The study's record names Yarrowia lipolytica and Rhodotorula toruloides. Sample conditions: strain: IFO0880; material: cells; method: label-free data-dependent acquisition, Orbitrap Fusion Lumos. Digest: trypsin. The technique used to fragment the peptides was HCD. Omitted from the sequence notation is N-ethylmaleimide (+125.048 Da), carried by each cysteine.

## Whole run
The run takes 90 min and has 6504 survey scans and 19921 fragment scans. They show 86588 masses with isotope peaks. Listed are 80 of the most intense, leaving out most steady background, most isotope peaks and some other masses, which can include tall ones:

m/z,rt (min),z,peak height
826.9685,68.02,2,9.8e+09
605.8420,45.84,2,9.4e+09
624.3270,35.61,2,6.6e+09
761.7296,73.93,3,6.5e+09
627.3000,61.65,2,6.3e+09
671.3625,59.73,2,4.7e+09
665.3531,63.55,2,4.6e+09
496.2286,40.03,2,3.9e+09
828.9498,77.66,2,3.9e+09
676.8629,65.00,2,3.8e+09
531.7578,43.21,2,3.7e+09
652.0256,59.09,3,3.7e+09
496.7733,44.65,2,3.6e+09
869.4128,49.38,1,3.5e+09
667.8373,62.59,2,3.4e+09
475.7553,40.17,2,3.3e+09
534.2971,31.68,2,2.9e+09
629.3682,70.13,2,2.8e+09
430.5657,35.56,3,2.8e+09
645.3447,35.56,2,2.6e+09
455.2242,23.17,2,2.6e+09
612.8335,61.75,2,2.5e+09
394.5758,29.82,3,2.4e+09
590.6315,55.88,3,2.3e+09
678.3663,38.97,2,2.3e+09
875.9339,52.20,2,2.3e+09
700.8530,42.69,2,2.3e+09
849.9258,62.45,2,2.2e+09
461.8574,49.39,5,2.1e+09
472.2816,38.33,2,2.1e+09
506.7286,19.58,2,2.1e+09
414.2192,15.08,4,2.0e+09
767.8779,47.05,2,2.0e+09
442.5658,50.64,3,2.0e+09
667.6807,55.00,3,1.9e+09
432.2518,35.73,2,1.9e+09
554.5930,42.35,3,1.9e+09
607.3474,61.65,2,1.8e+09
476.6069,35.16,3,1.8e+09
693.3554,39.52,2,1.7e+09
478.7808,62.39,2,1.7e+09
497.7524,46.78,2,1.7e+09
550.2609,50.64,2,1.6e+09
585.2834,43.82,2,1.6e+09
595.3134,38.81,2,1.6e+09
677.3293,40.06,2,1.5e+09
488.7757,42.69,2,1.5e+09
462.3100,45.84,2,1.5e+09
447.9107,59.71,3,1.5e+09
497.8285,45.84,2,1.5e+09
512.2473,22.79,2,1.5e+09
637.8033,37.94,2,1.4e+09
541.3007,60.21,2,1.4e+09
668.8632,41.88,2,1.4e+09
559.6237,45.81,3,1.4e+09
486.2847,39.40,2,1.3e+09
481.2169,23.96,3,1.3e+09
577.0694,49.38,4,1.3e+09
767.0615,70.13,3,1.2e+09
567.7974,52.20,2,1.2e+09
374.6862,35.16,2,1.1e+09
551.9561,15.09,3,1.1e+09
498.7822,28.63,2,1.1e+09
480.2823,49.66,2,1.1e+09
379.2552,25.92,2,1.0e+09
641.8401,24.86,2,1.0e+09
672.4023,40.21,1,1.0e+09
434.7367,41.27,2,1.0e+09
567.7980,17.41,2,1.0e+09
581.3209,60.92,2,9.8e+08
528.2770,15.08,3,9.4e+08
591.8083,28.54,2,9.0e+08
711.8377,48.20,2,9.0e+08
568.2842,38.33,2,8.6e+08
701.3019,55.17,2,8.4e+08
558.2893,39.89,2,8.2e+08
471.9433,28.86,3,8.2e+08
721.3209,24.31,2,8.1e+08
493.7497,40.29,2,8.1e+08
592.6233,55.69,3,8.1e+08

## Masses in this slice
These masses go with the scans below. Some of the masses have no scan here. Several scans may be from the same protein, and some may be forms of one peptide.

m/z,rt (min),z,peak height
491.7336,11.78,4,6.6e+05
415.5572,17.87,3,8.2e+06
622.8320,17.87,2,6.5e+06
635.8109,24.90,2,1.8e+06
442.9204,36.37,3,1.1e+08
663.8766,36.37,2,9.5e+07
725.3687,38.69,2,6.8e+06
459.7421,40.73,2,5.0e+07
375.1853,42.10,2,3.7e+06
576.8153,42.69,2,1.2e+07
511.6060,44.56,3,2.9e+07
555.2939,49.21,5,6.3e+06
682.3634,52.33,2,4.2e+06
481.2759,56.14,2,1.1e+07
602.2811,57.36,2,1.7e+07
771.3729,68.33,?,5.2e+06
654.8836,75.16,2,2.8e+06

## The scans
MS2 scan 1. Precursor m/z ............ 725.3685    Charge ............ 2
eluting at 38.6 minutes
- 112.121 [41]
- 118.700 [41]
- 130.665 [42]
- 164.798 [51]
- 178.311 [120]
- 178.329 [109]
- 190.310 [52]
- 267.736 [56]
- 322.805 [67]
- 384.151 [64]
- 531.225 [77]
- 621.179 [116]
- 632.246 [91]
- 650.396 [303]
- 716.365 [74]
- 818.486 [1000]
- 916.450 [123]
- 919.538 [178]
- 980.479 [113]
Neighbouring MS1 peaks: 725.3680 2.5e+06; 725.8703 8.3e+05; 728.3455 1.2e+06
Rank 1: AGASDETPAPPPAIR (prob. 0.60)
Explained peaks:
mz,ion
818.486,y8
650.396,y6
919.538,y9
632.246,b7
716.365,prec-18(2+)
384.151,b5-18

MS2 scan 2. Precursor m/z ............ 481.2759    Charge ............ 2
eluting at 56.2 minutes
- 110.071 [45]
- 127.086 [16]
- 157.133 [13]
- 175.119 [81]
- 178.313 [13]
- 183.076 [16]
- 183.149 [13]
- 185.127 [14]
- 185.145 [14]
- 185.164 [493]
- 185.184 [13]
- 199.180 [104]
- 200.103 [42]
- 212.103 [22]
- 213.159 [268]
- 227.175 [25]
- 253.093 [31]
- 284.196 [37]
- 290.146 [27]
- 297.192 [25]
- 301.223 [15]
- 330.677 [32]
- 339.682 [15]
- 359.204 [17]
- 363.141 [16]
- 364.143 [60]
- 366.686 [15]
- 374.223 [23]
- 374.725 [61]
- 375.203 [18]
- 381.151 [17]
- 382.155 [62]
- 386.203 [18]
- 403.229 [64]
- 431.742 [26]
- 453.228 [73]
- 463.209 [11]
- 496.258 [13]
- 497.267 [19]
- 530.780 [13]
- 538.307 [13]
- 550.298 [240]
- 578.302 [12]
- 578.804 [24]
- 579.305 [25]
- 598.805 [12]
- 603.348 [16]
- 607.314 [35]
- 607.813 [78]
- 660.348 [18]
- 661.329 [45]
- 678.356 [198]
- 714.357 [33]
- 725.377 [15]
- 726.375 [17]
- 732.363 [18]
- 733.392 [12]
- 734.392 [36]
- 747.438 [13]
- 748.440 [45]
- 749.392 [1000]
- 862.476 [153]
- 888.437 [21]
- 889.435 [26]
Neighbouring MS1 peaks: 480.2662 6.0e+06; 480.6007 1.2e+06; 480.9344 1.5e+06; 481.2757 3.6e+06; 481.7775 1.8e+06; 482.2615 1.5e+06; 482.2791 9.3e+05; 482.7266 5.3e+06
Rank 1: VLAQFLDR (prob. 0.99)
Explained peaks:
mz,ion
749.392,y6
185.164,a2
213.159,b2
550.298,y4
678.356,y5
862.476,y7
175.119,y1
403.229,y3
661.329,y5-17
200.103,internal AQ
284.196,b3
330.677,y5-18(2+)
290.146,y2
431.742,y7(2+)
386.203,y3-17
375.203,y6(2+)
732.363,y6-17
660.348,y5-18
366.686,y6-17(2+)
339.682,y5(2+)
185.127,internal LA
157.133,internal LA-28

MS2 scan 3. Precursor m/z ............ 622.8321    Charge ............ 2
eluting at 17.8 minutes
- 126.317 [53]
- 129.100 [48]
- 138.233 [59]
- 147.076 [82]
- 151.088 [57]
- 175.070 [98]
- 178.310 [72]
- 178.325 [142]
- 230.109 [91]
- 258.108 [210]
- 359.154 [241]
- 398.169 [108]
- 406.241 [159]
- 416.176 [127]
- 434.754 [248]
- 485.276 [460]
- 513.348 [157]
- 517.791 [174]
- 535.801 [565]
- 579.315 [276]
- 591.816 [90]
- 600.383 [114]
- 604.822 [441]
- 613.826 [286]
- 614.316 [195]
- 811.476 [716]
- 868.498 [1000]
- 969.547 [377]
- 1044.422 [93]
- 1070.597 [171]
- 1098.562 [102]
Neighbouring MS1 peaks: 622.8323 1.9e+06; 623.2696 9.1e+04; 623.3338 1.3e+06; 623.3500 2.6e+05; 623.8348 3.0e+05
Rank 1: SSTTGPNSPLRK (prob. 0.99)
Explained peaks:
mz,ion
868.498,y8
811.476,y7
535.801,y10(2+)
485.276,y9(2+)
969.547,y9
613.826,prec-18(2+)
579.315,y11(2+)
434.754,y8(2+)
359.154,b4-18
258.108,b3-18
614.316,prec-17(2+)
1070.597,y10
406.241,y7(2+)
513.348,y4
416.176,b5-18
600.383,y5
1098.562,b11
175.070,b2
147.076,a2

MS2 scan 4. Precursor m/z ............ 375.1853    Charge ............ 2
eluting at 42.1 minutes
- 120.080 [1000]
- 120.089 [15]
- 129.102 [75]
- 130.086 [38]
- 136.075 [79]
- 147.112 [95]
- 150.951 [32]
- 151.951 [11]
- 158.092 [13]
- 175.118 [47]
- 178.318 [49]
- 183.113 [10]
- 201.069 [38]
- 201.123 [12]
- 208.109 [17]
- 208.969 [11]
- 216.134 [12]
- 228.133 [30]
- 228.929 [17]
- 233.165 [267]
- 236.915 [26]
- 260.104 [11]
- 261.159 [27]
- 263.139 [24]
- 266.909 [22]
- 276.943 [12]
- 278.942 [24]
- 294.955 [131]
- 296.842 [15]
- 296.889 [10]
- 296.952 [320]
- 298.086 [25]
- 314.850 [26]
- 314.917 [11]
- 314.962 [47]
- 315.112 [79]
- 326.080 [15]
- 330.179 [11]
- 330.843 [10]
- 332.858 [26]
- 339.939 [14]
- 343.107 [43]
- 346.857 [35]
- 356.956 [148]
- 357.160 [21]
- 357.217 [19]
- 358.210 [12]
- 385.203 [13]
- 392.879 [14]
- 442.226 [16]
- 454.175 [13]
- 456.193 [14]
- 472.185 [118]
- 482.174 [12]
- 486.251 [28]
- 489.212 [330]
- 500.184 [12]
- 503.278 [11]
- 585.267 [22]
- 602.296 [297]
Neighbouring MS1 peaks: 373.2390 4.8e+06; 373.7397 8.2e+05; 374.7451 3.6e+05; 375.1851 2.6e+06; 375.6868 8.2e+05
Rank 1: none found

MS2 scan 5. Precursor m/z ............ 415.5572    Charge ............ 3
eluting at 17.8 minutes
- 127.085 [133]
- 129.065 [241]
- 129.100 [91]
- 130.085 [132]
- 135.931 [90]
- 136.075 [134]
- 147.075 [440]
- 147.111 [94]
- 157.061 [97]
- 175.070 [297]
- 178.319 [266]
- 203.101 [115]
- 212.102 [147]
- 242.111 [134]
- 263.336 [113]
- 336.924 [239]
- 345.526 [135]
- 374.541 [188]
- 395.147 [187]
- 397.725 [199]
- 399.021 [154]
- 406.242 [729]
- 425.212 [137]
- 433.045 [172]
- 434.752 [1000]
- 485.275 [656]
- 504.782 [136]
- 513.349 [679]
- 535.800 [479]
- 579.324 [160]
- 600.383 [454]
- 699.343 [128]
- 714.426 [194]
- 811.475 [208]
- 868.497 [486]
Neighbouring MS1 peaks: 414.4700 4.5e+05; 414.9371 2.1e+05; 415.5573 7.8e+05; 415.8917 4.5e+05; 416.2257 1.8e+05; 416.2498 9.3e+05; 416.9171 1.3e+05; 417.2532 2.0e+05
The same neutral mass as scan 3, at another charge and at about the same time. The peaks in common include scan 3's y4, y5, y7, y7(2+), y8, y8(2+), y9(2+) and y10(2+).
Rank 1: SSTTGPNSPLRK (prob. 0.99)
Explained peaks:
mz,ion
434.752,y8(2+)
406.242,y7(2+)
513.349,y4
485.275,y9(2+)
868.497,y8
535.800,y10(2+)
600.383,y5
147.075,a2
175.070,b2
811.475,y7
397.725,y7-17(2+)
714.426,y6
212.102,internal PN
130.085,y1-17
203.101,internal TT
157.061,b2-18
147.111,y1
129.100,y1-18

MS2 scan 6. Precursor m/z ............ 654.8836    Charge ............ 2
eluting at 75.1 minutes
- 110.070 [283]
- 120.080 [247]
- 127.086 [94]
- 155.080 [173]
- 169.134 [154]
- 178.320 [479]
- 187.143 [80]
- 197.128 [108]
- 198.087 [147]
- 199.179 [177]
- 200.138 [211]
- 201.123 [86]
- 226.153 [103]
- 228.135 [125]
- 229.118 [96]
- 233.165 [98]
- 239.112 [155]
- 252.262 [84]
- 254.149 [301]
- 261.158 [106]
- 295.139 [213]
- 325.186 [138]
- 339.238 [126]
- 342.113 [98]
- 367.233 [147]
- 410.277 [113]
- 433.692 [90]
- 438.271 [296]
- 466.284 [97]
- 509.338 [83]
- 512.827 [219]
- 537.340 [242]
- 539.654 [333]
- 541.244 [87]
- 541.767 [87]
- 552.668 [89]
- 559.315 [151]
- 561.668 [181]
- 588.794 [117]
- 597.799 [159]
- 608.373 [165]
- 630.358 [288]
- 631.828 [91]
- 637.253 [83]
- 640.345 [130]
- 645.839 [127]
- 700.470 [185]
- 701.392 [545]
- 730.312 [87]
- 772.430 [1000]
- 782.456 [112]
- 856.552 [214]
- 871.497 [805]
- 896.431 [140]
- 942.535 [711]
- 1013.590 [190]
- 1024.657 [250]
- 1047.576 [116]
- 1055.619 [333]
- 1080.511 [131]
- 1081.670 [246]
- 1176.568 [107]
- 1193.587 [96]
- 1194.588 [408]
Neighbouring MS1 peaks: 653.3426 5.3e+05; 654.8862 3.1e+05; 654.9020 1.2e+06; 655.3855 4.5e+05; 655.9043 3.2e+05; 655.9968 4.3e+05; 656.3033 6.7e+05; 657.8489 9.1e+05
Rank 1: GPVLAVAAAAAELR (prob. 0.99)
Explained peaks:
mz,ion
772.430,y8
871.497,y9
942.535,y10
701.392,y7
1055.619,y11
254.149,b3
438.271,b5
630.358,y6
537.340,b6
155.080,b2
608.373,b7
169.134,internal PV-28
559.315,y5
367.233,b4
339.238,a4
410.277,a5
197.128,internal PV
226.153,a3
127.086,a2

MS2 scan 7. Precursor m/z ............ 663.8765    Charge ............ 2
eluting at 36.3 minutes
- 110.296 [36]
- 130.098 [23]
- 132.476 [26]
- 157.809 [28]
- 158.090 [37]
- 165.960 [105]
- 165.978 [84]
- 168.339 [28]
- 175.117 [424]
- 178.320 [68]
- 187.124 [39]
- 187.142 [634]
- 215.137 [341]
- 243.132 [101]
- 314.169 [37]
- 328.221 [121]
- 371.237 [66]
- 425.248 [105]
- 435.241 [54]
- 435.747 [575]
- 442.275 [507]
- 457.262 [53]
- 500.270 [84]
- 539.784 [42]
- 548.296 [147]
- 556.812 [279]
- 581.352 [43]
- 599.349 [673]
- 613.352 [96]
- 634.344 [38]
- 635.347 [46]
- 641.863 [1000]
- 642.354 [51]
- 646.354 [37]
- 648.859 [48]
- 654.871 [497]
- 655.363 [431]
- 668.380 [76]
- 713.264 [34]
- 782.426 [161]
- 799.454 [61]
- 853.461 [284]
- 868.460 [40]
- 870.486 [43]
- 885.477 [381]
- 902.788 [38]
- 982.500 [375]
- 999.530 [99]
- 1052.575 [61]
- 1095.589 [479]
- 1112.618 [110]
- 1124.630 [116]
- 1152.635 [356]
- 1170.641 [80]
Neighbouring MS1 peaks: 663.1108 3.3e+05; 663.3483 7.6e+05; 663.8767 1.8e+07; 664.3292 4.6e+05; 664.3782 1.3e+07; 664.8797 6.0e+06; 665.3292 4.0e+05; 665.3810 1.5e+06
Rank 1: TILEANSRPGLR (prob. 0.99)
Explained peaks:
mz,ion
187.142,a2
435.747,y8(2+)
442.275,y4
654.871,prec-18(2+)
1095.589,y10-17
655.363,prec-17(2+)
175.117,y1
885.477,b8
982.500,y9-17
1152.635,b11
215.137,b2
853.461,y8-17
556.812,y10(2+)
782.426,y7-17
548.296,y10-17(2+)
328.221,b3
1112.618,y10
425.248,y4-17
243.132,internal LE
999.530,y9
613.352,y11(2+)
500.270,y9(2+)
668.380,y6-17
799.454,y7
457.262,b4
870.486,y8
581.352,y5-17
868.460,b8-17
314.169,internal LEA
158.090,y1-17

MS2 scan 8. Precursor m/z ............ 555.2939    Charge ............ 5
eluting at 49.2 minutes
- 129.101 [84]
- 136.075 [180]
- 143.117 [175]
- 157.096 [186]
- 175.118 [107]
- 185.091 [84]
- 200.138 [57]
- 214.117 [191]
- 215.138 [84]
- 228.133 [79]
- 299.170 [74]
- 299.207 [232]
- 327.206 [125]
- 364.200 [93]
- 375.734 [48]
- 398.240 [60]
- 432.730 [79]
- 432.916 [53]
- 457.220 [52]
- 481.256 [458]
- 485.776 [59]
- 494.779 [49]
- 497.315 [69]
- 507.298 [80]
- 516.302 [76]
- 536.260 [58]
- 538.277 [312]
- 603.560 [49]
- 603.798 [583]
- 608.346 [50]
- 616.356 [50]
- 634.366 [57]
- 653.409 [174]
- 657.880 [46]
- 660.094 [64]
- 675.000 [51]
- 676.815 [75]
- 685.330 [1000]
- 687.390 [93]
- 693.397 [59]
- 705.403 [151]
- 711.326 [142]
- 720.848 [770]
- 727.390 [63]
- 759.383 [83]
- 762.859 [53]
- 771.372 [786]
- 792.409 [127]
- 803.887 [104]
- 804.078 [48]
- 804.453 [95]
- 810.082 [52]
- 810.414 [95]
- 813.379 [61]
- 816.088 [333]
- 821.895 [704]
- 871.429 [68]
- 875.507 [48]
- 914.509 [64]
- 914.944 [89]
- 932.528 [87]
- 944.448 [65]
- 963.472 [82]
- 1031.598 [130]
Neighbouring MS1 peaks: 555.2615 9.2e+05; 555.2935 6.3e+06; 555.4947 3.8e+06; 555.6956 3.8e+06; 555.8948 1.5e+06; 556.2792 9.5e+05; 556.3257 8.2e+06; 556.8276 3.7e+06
Rank 1: VGGIAVRPPPSVTTAYMNPHPGQNRR (prob. 0.99)
Explained peaks:
mz,ion
685.330,y11(2+)
771.372,y13(2+)
720.848,y12(2+)
821.895,y14(2+)
603.798,y10(2+)
481.256,y8(2+)
816.088,y22(3+)
538.277,y9(2+)
299.207,a4
214.117,b3
157.096,b2
136.075,imm(Y)
653.409,b7
1031.598,b11
792.409,y21(3+)
327.206,b4
175.118,y1
364.200,y6(2+)
914.944,y16(2+)
185.091,internal PS
129.101,a2
759.383,y20(3+)
963.472,y17(2+)
507.298,b11-18(2+)
228.133,internal GGI
432.730,y7(2+)
516.302,b11(2+)
676.815,y11-17(2+)
299.170,internal GGIA
871.429,y15(2+)
727.390,y6
813.379,y14-17(2+)
398.240,b5
693.397,b15-18(2+)
762.859,y13-17(2+)
457.220,y11(3+)
675.000,y18(3+)
616.356,b13(2+)
375.734,b8(2+)
657.880,b14-18(2+)

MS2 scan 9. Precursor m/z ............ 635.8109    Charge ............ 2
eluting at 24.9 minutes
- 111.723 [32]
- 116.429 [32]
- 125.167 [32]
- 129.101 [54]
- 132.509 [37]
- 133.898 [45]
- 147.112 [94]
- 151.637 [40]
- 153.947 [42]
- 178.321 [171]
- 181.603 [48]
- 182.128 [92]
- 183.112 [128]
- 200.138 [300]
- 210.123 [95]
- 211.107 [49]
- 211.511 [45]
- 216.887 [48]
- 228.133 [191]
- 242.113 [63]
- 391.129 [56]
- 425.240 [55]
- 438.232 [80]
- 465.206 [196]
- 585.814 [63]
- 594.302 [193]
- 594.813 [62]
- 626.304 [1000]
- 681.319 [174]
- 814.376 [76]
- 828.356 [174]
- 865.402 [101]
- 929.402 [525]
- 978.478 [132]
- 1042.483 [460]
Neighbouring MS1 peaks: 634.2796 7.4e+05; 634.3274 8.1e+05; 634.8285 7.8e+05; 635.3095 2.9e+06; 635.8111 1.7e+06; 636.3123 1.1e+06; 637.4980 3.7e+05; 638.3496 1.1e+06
Rank 1: QVITM(+15.99)NEYQK isolated at M+1 (prob. 0.99)
Explained peaks:
mz,ion
626.304,prec-18(2+)
929.402,y7
1042.483,y8
200.138,a2
465.206,y7(2+)
228.133,b2
681.319,y5
828.356,y6
865.402,y7-64
210.123,b2-18
147.112,y1
438.232,y3
814.376,b7-18
391.129,internal M(+15.99)NE
425.240,b4-17
129.101,y1-18
211.107,b2-17

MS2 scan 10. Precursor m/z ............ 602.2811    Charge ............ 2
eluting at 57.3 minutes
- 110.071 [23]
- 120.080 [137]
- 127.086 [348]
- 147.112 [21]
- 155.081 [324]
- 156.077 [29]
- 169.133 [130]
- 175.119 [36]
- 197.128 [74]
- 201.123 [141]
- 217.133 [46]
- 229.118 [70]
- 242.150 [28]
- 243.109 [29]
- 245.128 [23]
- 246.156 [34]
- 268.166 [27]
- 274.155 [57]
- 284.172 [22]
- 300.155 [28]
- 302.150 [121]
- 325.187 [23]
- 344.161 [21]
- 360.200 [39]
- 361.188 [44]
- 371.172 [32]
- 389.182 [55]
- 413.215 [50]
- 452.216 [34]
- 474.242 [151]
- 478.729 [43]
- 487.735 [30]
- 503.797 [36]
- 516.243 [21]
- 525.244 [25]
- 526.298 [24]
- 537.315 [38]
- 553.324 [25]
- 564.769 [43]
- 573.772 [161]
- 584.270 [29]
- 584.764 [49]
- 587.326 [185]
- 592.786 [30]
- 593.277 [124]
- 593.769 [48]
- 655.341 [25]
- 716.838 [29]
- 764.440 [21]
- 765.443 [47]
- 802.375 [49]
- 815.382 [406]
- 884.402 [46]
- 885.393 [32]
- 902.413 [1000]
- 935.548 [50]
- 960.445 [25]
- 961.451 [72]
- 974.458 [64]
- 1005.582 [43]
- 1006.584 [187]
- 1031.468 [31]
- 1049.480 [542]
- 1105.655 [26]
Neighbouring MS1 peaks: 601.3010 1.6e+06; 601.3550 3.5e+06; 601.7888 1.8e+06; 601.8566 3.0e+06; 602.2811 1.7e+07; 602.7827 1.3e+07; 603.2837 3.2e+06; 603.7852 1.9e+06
Rank 1: GPFSCLNNAR (prob. 0.99)
Explained peaks:
mz,ion
902.413,y7
1049.480,y8
815.382,y6
127.086,a2
155.081,b2
587.326,y5
573.772,y9(2+)
474.242,y4
120.080,imm(F)
593.277,prec-18(2+)
302.150,b3
274.155,a3
389.182,b4
413.215,internal LNNA
593.769,prec-17(2+)
217.133,internal PF-28
884.402,y7-18
361.188,a4
564.769,y9-18(2+)
360.200,y3
175.119,y1
246.156,y2
885.393,y7-17
371.172,b4-18
1031.468,y8-18
525.244,y8(2+)
245.128,internal PF
516.243,y8-18(2+)

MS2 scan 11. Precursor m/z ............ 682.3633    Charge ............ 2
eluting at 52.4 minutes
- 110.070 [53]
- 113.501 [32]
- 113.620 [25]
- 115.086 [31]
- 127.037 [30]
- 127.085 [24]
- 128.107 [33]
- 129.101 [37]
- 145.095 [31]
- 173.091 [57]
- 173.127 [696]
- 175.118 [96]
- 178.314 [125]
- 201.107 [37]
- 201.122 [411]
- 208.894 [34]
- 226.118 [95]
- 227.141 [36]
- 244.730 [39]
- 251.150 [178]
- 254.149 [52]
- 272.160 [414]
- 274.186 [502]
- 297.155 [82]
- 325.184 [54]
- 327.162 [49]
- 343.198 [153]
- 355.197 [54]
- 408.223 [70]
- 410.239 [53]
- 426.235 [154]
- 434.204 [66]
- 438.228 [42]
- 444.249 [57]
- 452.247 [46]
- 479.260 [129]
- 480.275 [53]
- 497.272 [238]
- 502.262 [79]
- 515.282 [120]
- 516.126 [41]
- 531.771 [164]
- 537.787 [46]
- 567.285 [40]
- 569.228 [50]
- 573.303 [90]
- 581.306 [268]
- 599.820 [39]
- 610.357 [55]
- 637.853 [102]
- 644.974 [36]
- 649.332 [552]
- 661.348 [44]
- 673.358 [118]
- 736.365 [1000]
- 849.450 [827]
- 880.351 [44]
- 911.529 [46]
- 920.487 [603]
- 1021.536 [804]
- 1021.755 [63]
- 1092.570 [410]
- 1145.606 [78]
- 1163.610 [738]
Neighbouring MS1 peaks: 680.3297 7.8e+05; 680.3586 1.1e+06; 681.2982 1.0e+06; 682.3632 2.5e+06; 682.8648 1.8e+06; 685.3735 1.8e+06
Rank 1: TVAATALSPYDVR (prob. 0.99)
Explained peaks:
mz,ion
736.365,y6
849.450,y7
1021.536,y9
1163.610,y11
173.127,a2
920.487,y8
649.332,y5
274.186,y2
272.160,b3
201.122,b2
1092.570,y10
497.272,b6-18
426.235,b5-18
343.198,b4
515.282,b6
673.358,prec-18(2+)
175.118,y1
573.303,y11-18(2+)
502.262,y9-18(2+)
1145.606,y11-18
444.249,b5
173.091,internal AT
610.357,b7-18
325.184,b4-18
254.149,b3-18
537.787,y10-18(2+)

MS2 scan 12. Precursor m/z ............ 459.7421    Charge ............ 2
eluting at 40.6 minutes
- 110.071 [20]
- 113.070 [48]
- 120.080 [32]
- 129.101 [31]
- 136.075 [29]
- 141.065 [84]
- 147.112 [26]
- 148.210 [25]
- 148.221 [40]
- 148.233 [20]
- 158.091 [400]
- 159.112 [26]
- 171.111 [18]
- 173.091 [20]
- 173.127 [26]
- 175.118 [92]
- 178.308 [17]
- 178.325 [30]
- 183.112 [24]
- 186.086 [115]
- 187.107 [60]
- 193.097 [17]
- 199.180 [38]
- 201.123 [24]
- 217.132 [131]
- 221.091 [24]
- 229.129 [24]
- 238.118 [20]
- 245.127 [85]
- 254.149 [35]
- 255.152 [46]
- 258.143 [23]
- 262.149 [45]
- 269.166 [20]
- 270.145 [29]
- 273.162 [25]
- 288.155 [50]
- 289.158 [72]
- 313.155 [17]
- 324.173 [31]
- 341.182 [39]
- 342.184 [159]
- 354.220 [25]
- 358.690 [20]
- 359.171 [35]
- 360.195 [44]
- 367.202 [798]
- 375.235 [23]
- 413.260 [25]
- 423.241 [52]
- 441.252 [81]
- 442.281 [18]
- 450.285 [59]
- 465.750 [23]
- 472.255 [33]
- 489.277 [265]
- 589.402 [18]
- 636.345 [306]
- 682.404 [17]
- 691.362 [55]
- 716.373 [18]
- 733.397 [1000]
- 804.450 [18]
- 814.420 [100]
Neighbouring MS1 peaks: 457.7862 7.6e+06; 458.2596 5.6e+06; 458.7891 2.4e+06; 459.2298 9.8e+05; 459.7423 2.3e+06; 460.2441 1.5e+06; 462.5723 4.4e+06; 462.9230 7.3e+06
Rank 1: NAPFNISR (prob. 0.99)
Explained peaks:
mz,ion
733.397,y6
367.202,y6(2+)
158.091,a2
636.345,y5
489.277,y4
186.086,b2
175.118,y1
245.127,y2-17
262.149,y2
359.171,internal PFN
472.255,y4-17
120.080,imm(F)
173.127,internal IS-28
201.123,internal IS
183.112,internal IS-18
375.235,y3
358.690,y6-17(2+)
716.373,y6-17

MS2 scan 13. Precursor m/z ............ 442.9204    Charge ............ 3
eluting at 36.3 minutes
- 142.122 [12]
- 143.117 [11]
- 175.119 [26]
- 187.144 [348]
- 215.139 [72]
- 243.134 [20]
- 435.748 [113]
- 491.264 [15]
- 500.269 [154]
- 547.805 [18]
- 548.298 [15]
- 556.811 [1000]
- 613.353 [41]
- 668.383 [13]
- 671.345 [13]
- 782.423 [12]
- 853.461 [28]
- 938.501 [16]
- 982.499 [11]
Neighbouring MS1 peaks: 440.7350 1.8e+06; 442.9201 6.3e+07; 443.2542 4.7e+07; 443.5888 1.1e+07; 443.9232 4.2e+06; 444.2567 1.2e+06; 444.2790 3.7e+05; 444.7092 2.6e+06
The same neutral mass as scan 7, at another charge and at about the same time. Shared peaks include that scan's b2, y1, y8(2+), y9(2+), y10(2+) and y11(2+).
Rank 1: TILEANSRPGLR (prob. 0.90)
Explained peaks:
mz,ion
556.811,y10(2+)
187.144,a2
500.269,y9(2+)
435.748,y8(2+)
215.139,b2
613.353,y11(2+)
853.461,y8-17
175.119,y1
243.134,internal LE
547.805,y10-18(2+)
548.298,y10-17(2+)
491.264,y9-18(2+)
668.383,y6-17
782.423,y7-17
982.499,y9-17

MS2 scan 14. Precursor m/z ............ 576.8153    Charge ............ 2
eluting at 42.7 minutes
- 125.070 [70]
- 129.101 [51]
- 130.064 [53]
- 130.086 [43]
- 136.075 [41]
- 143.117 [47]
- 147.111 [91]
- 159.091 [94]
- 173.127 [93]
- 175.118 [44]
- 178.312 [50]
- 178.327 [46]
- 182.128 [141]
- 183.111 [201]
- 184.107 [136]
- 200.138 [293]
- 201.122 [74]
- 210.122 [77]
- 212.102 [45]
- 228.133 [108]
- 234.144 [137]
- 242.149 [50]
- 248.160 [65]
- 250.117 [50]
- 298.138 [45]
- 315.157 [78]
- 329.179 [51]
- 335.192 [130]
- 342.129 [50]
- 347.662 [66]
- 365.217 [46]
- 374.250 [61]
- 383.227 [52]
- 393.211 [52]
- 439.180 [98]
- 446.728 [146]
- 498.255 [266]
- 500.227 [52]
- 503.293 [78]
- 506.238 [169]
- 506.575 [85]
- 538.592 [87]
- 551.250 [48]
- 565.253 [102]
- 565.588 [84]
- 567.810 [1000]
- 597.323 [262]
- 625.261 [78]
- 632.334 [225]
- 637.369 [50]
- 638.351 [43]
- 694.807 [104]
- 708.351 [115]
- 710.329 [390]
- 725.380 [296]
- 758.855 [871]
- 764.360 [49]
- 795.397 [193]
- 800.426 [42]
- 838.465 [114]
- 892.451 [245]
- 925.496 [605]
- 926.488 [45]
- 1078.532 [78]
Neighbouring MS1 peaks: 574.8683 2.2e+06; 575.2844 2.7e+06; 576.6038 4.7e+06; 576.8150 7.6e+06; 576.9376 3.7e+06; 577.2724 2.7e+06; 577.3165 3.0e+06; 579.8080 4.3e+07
Rank 1: QVSLQVYSTK (prob. 0.99)
Explained peaks:
mz,ion
567.810,prec-18(2+)
925.496,y8
725.380,y6
200.138,a2
498.255,y4
597.323,y5
183.111,internal SL-18
335.192,y3
708.351,y6-17
838.465,y7
228.133,b2
173.127,internal SL-28
147.111,y1
210.122,b2-18
201.122,internal SL
248.160,y2
129.101,y1-18
329.179,internal SLQ
242.149,internal LQ
637.369,b6-18
298.138,b3-17
130.086,y1-17
638.351,b6-17
800.426,b7-18
136.075,imm(Y)
Probably co-isolated: NPPPEDWPYEEARK (3+, m/z 576.60): b2 212.102, y3 374.250, y4 503.293, y5 632.334, y6 795.397, y7 892.451, y8 1078.532

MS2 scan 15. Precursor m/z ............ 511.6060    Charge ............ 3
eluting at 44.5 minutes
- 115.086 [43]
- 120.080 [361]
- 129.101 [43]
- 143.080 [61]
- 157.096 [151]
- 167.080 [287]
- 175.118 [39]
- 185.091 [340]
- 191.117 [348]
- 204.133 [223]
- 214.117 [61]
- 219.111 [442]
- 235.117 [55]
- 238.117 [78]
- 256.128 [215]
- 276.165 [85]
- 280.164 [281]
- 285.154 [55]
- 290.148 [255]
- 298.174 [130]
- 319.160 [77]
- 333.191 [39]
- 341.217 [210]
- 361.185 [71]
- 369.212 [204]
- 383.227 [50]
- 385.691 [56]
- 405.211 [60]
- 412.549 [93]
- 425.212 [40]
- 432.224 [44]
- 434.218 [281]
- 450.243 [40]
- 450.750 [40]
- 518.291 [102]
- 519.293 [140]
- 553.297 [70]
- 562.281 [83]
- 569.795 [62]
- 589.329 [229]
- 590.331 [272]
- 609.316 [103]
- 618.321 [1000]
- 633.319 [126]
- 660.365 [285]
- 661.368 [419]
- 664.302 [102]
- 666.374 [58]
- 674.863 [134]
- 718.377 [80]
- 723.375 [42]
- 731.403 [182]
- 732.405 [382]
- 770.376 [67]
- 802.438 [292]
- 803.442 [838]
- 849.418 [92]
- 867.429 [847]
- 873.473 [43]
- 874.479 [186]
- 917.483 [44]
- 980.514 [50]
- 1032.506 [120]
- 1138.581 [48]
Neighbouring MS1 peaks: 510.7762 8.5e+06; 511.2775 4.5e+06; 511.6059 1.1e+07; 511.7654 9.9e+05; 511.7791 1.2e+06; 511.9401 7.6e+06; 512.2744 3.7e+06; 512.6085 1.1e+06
Rank 1: PSLPSAIPHATAAN(+0.98)GK (prob. 0.98)
Explained peaks:
mz,ion
618.321,y13(2+)
867.429,y9
185.091,b2
167.080,b2-18
434.218,y9(2+)
280.164,b3-18
204.133,y2
256.128,internal PSA
369.212,internal LPSA
157.096,a2
674.863,y14(2+)
298.174,b3
633.319,y7
609.316,y13-18(2+)
412.549,y13(3+)
849.418,y9-18
562.281,y6
718.377,y15(2+)
238.117,internal PSA-18
319.160,y3
553.297,b6
770.376,y8
569.795,y12(2+)
143.080,internal AA
666.374,b7
385.691,y8(2+)
235.117,internal PH
980.514,y10
1138.581,y12
115.086,internal AA-28
129.101,y1-18
450.243,y14(3+)
425.212,y9-18(2+)
450.750,b9(2+)

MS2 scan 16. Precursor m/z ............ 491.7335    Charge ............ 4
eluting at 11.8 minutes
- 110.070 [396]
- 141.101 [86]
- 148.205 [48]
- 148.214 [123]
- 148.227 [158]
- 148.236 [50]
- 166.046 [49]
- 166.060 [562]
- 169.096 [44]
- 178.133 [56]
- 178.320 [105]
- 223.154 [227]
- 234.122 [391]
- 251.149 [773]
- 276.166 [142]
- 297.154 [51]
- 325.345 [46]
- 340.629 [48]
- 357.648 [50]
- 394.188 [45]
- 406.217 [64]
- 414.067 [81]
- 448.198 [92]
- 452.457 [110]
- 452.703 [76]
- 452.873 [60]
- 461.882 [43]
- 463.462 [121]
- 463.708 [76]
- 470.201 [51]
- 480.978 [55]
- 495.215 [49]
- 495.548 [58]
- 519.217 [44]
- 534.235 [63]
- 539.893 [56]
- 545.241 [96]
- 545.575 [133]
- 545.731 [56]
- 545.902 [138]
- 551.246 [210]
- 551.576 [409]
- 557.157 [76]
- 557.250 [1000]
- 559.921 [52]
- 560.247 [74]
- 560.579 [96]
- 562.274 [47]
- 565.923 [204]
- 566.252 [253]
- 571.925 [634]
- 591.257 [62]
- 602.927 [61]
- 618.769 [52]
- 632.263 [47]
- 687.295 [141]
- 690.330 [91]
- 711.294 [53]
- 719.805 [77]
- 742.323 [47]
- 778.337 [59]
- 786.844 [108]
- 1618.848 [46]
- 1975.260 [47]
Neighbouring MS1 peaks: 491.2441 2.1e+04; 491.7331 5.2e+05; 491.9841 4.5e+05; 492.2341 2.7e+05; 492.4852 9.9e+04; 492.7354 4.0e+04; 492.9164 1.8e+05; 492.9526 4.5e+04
Rank 1: no peptide assigned

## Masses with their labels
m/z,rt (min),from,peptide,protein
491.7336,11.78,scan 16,unlabelled,-
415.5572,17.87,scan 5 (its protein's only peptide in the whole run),SSTTGPNSPLRK,BY PROTMAP: gi|472582650|gb|EMS20328.1| glycoside hydrolase family 18 protein [Rhodosporidium toruloides NP11] gi|647399029|emb|CDR43393.1| RHTO0S08e01332g1_1 [Rhodosporidium toruloides] (A0A0K3CAX9) (rests on one peptide)
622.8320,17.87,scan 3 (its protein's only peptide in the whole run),SSTTGPNSPLRK,BY PROTMAP: gi|472582650|gb|EMS20328.1| glycoside hydrolase family 18 protein [Rhodosporidium toruloides NP11] gi|647399029|emb|CDR43393.1| RHTO0S08e01332g1_1 [Rhodosporidium toruloides] (A0A0K3CAX9) (rests on one peptide)
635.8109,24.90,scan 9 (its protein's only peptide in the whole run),QVITM(+15.99)NEYQK isolated at M+1,UDP-glucose 6-dehydrogenase (A0A061BIQ6) (rests on one peptide)
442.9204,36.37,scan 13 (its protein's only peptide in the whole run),TILEANSRPGLR,UDP-glucose 6-dehydrogenase (A0A061BIQ6) (rests on one peptide)
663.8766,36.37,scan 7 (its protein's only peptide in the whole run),TILEANSRPGLR,UDP-glucose 6-dehydrogenase (A0A061BIQ6) (rests on one peptide)
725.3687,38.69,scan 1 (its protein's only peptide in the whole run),AGASDETPAPPPAIR (uncertain),"histidine kinase (A0A0K3CJ16), if the peptide is right (rests on one peptide)"
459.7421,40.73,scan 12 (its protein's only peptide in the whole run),NAPFNISR,BY PROTMAP: gi|342321575|gb|EGU13508.1| Thioredoxin-like protein 5 [Rhodotorula glutinis ATCC 204091] (A0A0K3CHP2) (rests on one peptide)
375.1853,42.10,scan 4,unlabelled,-
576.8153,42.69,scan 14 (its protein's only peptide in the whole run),QVSLQVYSTK,GRASP55/65 PDZ-like domain-domain containing protein (A0A2S9ZXD8) (rests on one peptide)
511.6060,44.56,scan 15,PSLPSAIPHATAAN(+0.98)GK,26S proteasome regulatory subunit 8 homolog (A0A0K3CC06)
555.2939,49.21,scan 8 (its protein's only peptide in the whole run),VGGIAVRPPPSVTTAYMNPHPGQNRR,BY PROTMAP: gi|472583454|gb|EMS21087.1| RRM domain-containing protein [Rhodosporidium toruloides NP11] gi|647396813|emb|CDR39386.1| RHTO0S04e04610g1_1 [Rhodosporidium toruloides] (A0A0K3CJX6) (rests on one peptide)
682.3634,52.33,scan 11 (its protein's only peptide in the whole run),TVAATALSPYDVR,BY PROTMAP: gi|472582012|gb|EMS19714.1| DUF1445 domain containing protein [Rhodosporidium toruloides NP11] gi|647394397|emb|CDR35626.1| RHTO0S01e03554g1_1 [Rhodosporidium toruloides] (A0A0K3CIL3) (rests on one peptide)
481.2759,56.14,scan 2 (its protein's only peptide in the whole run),VLAQFLDR,DUF7923 domain-containing protein (A0A0K3C5Z2) (rests on one peptide)
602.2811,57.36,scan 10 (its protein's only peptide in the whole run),GPFSCLNNAR,RHTO0S06e01838g1_1 (A0A061AW73) (rests on one peptide)
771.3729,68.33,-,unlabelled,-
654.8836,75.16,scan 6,GPVLAVAAAAAELR,BY PROTMAP: gi|647400532|emb|CDR46091.1| RHTO0S12e00210g1_1 [Rhodosporidium toruloides] (A0A0K3CPF1)

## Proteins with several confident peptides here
- Scans 7, 9 and 13: 2 peptides of UDP-glucose 6-dehydrogenase (FGENESH: predicted gene_18.7, A0A061BIQ6). These scans cover residues 148-159 and 308-317 of its 473 residues.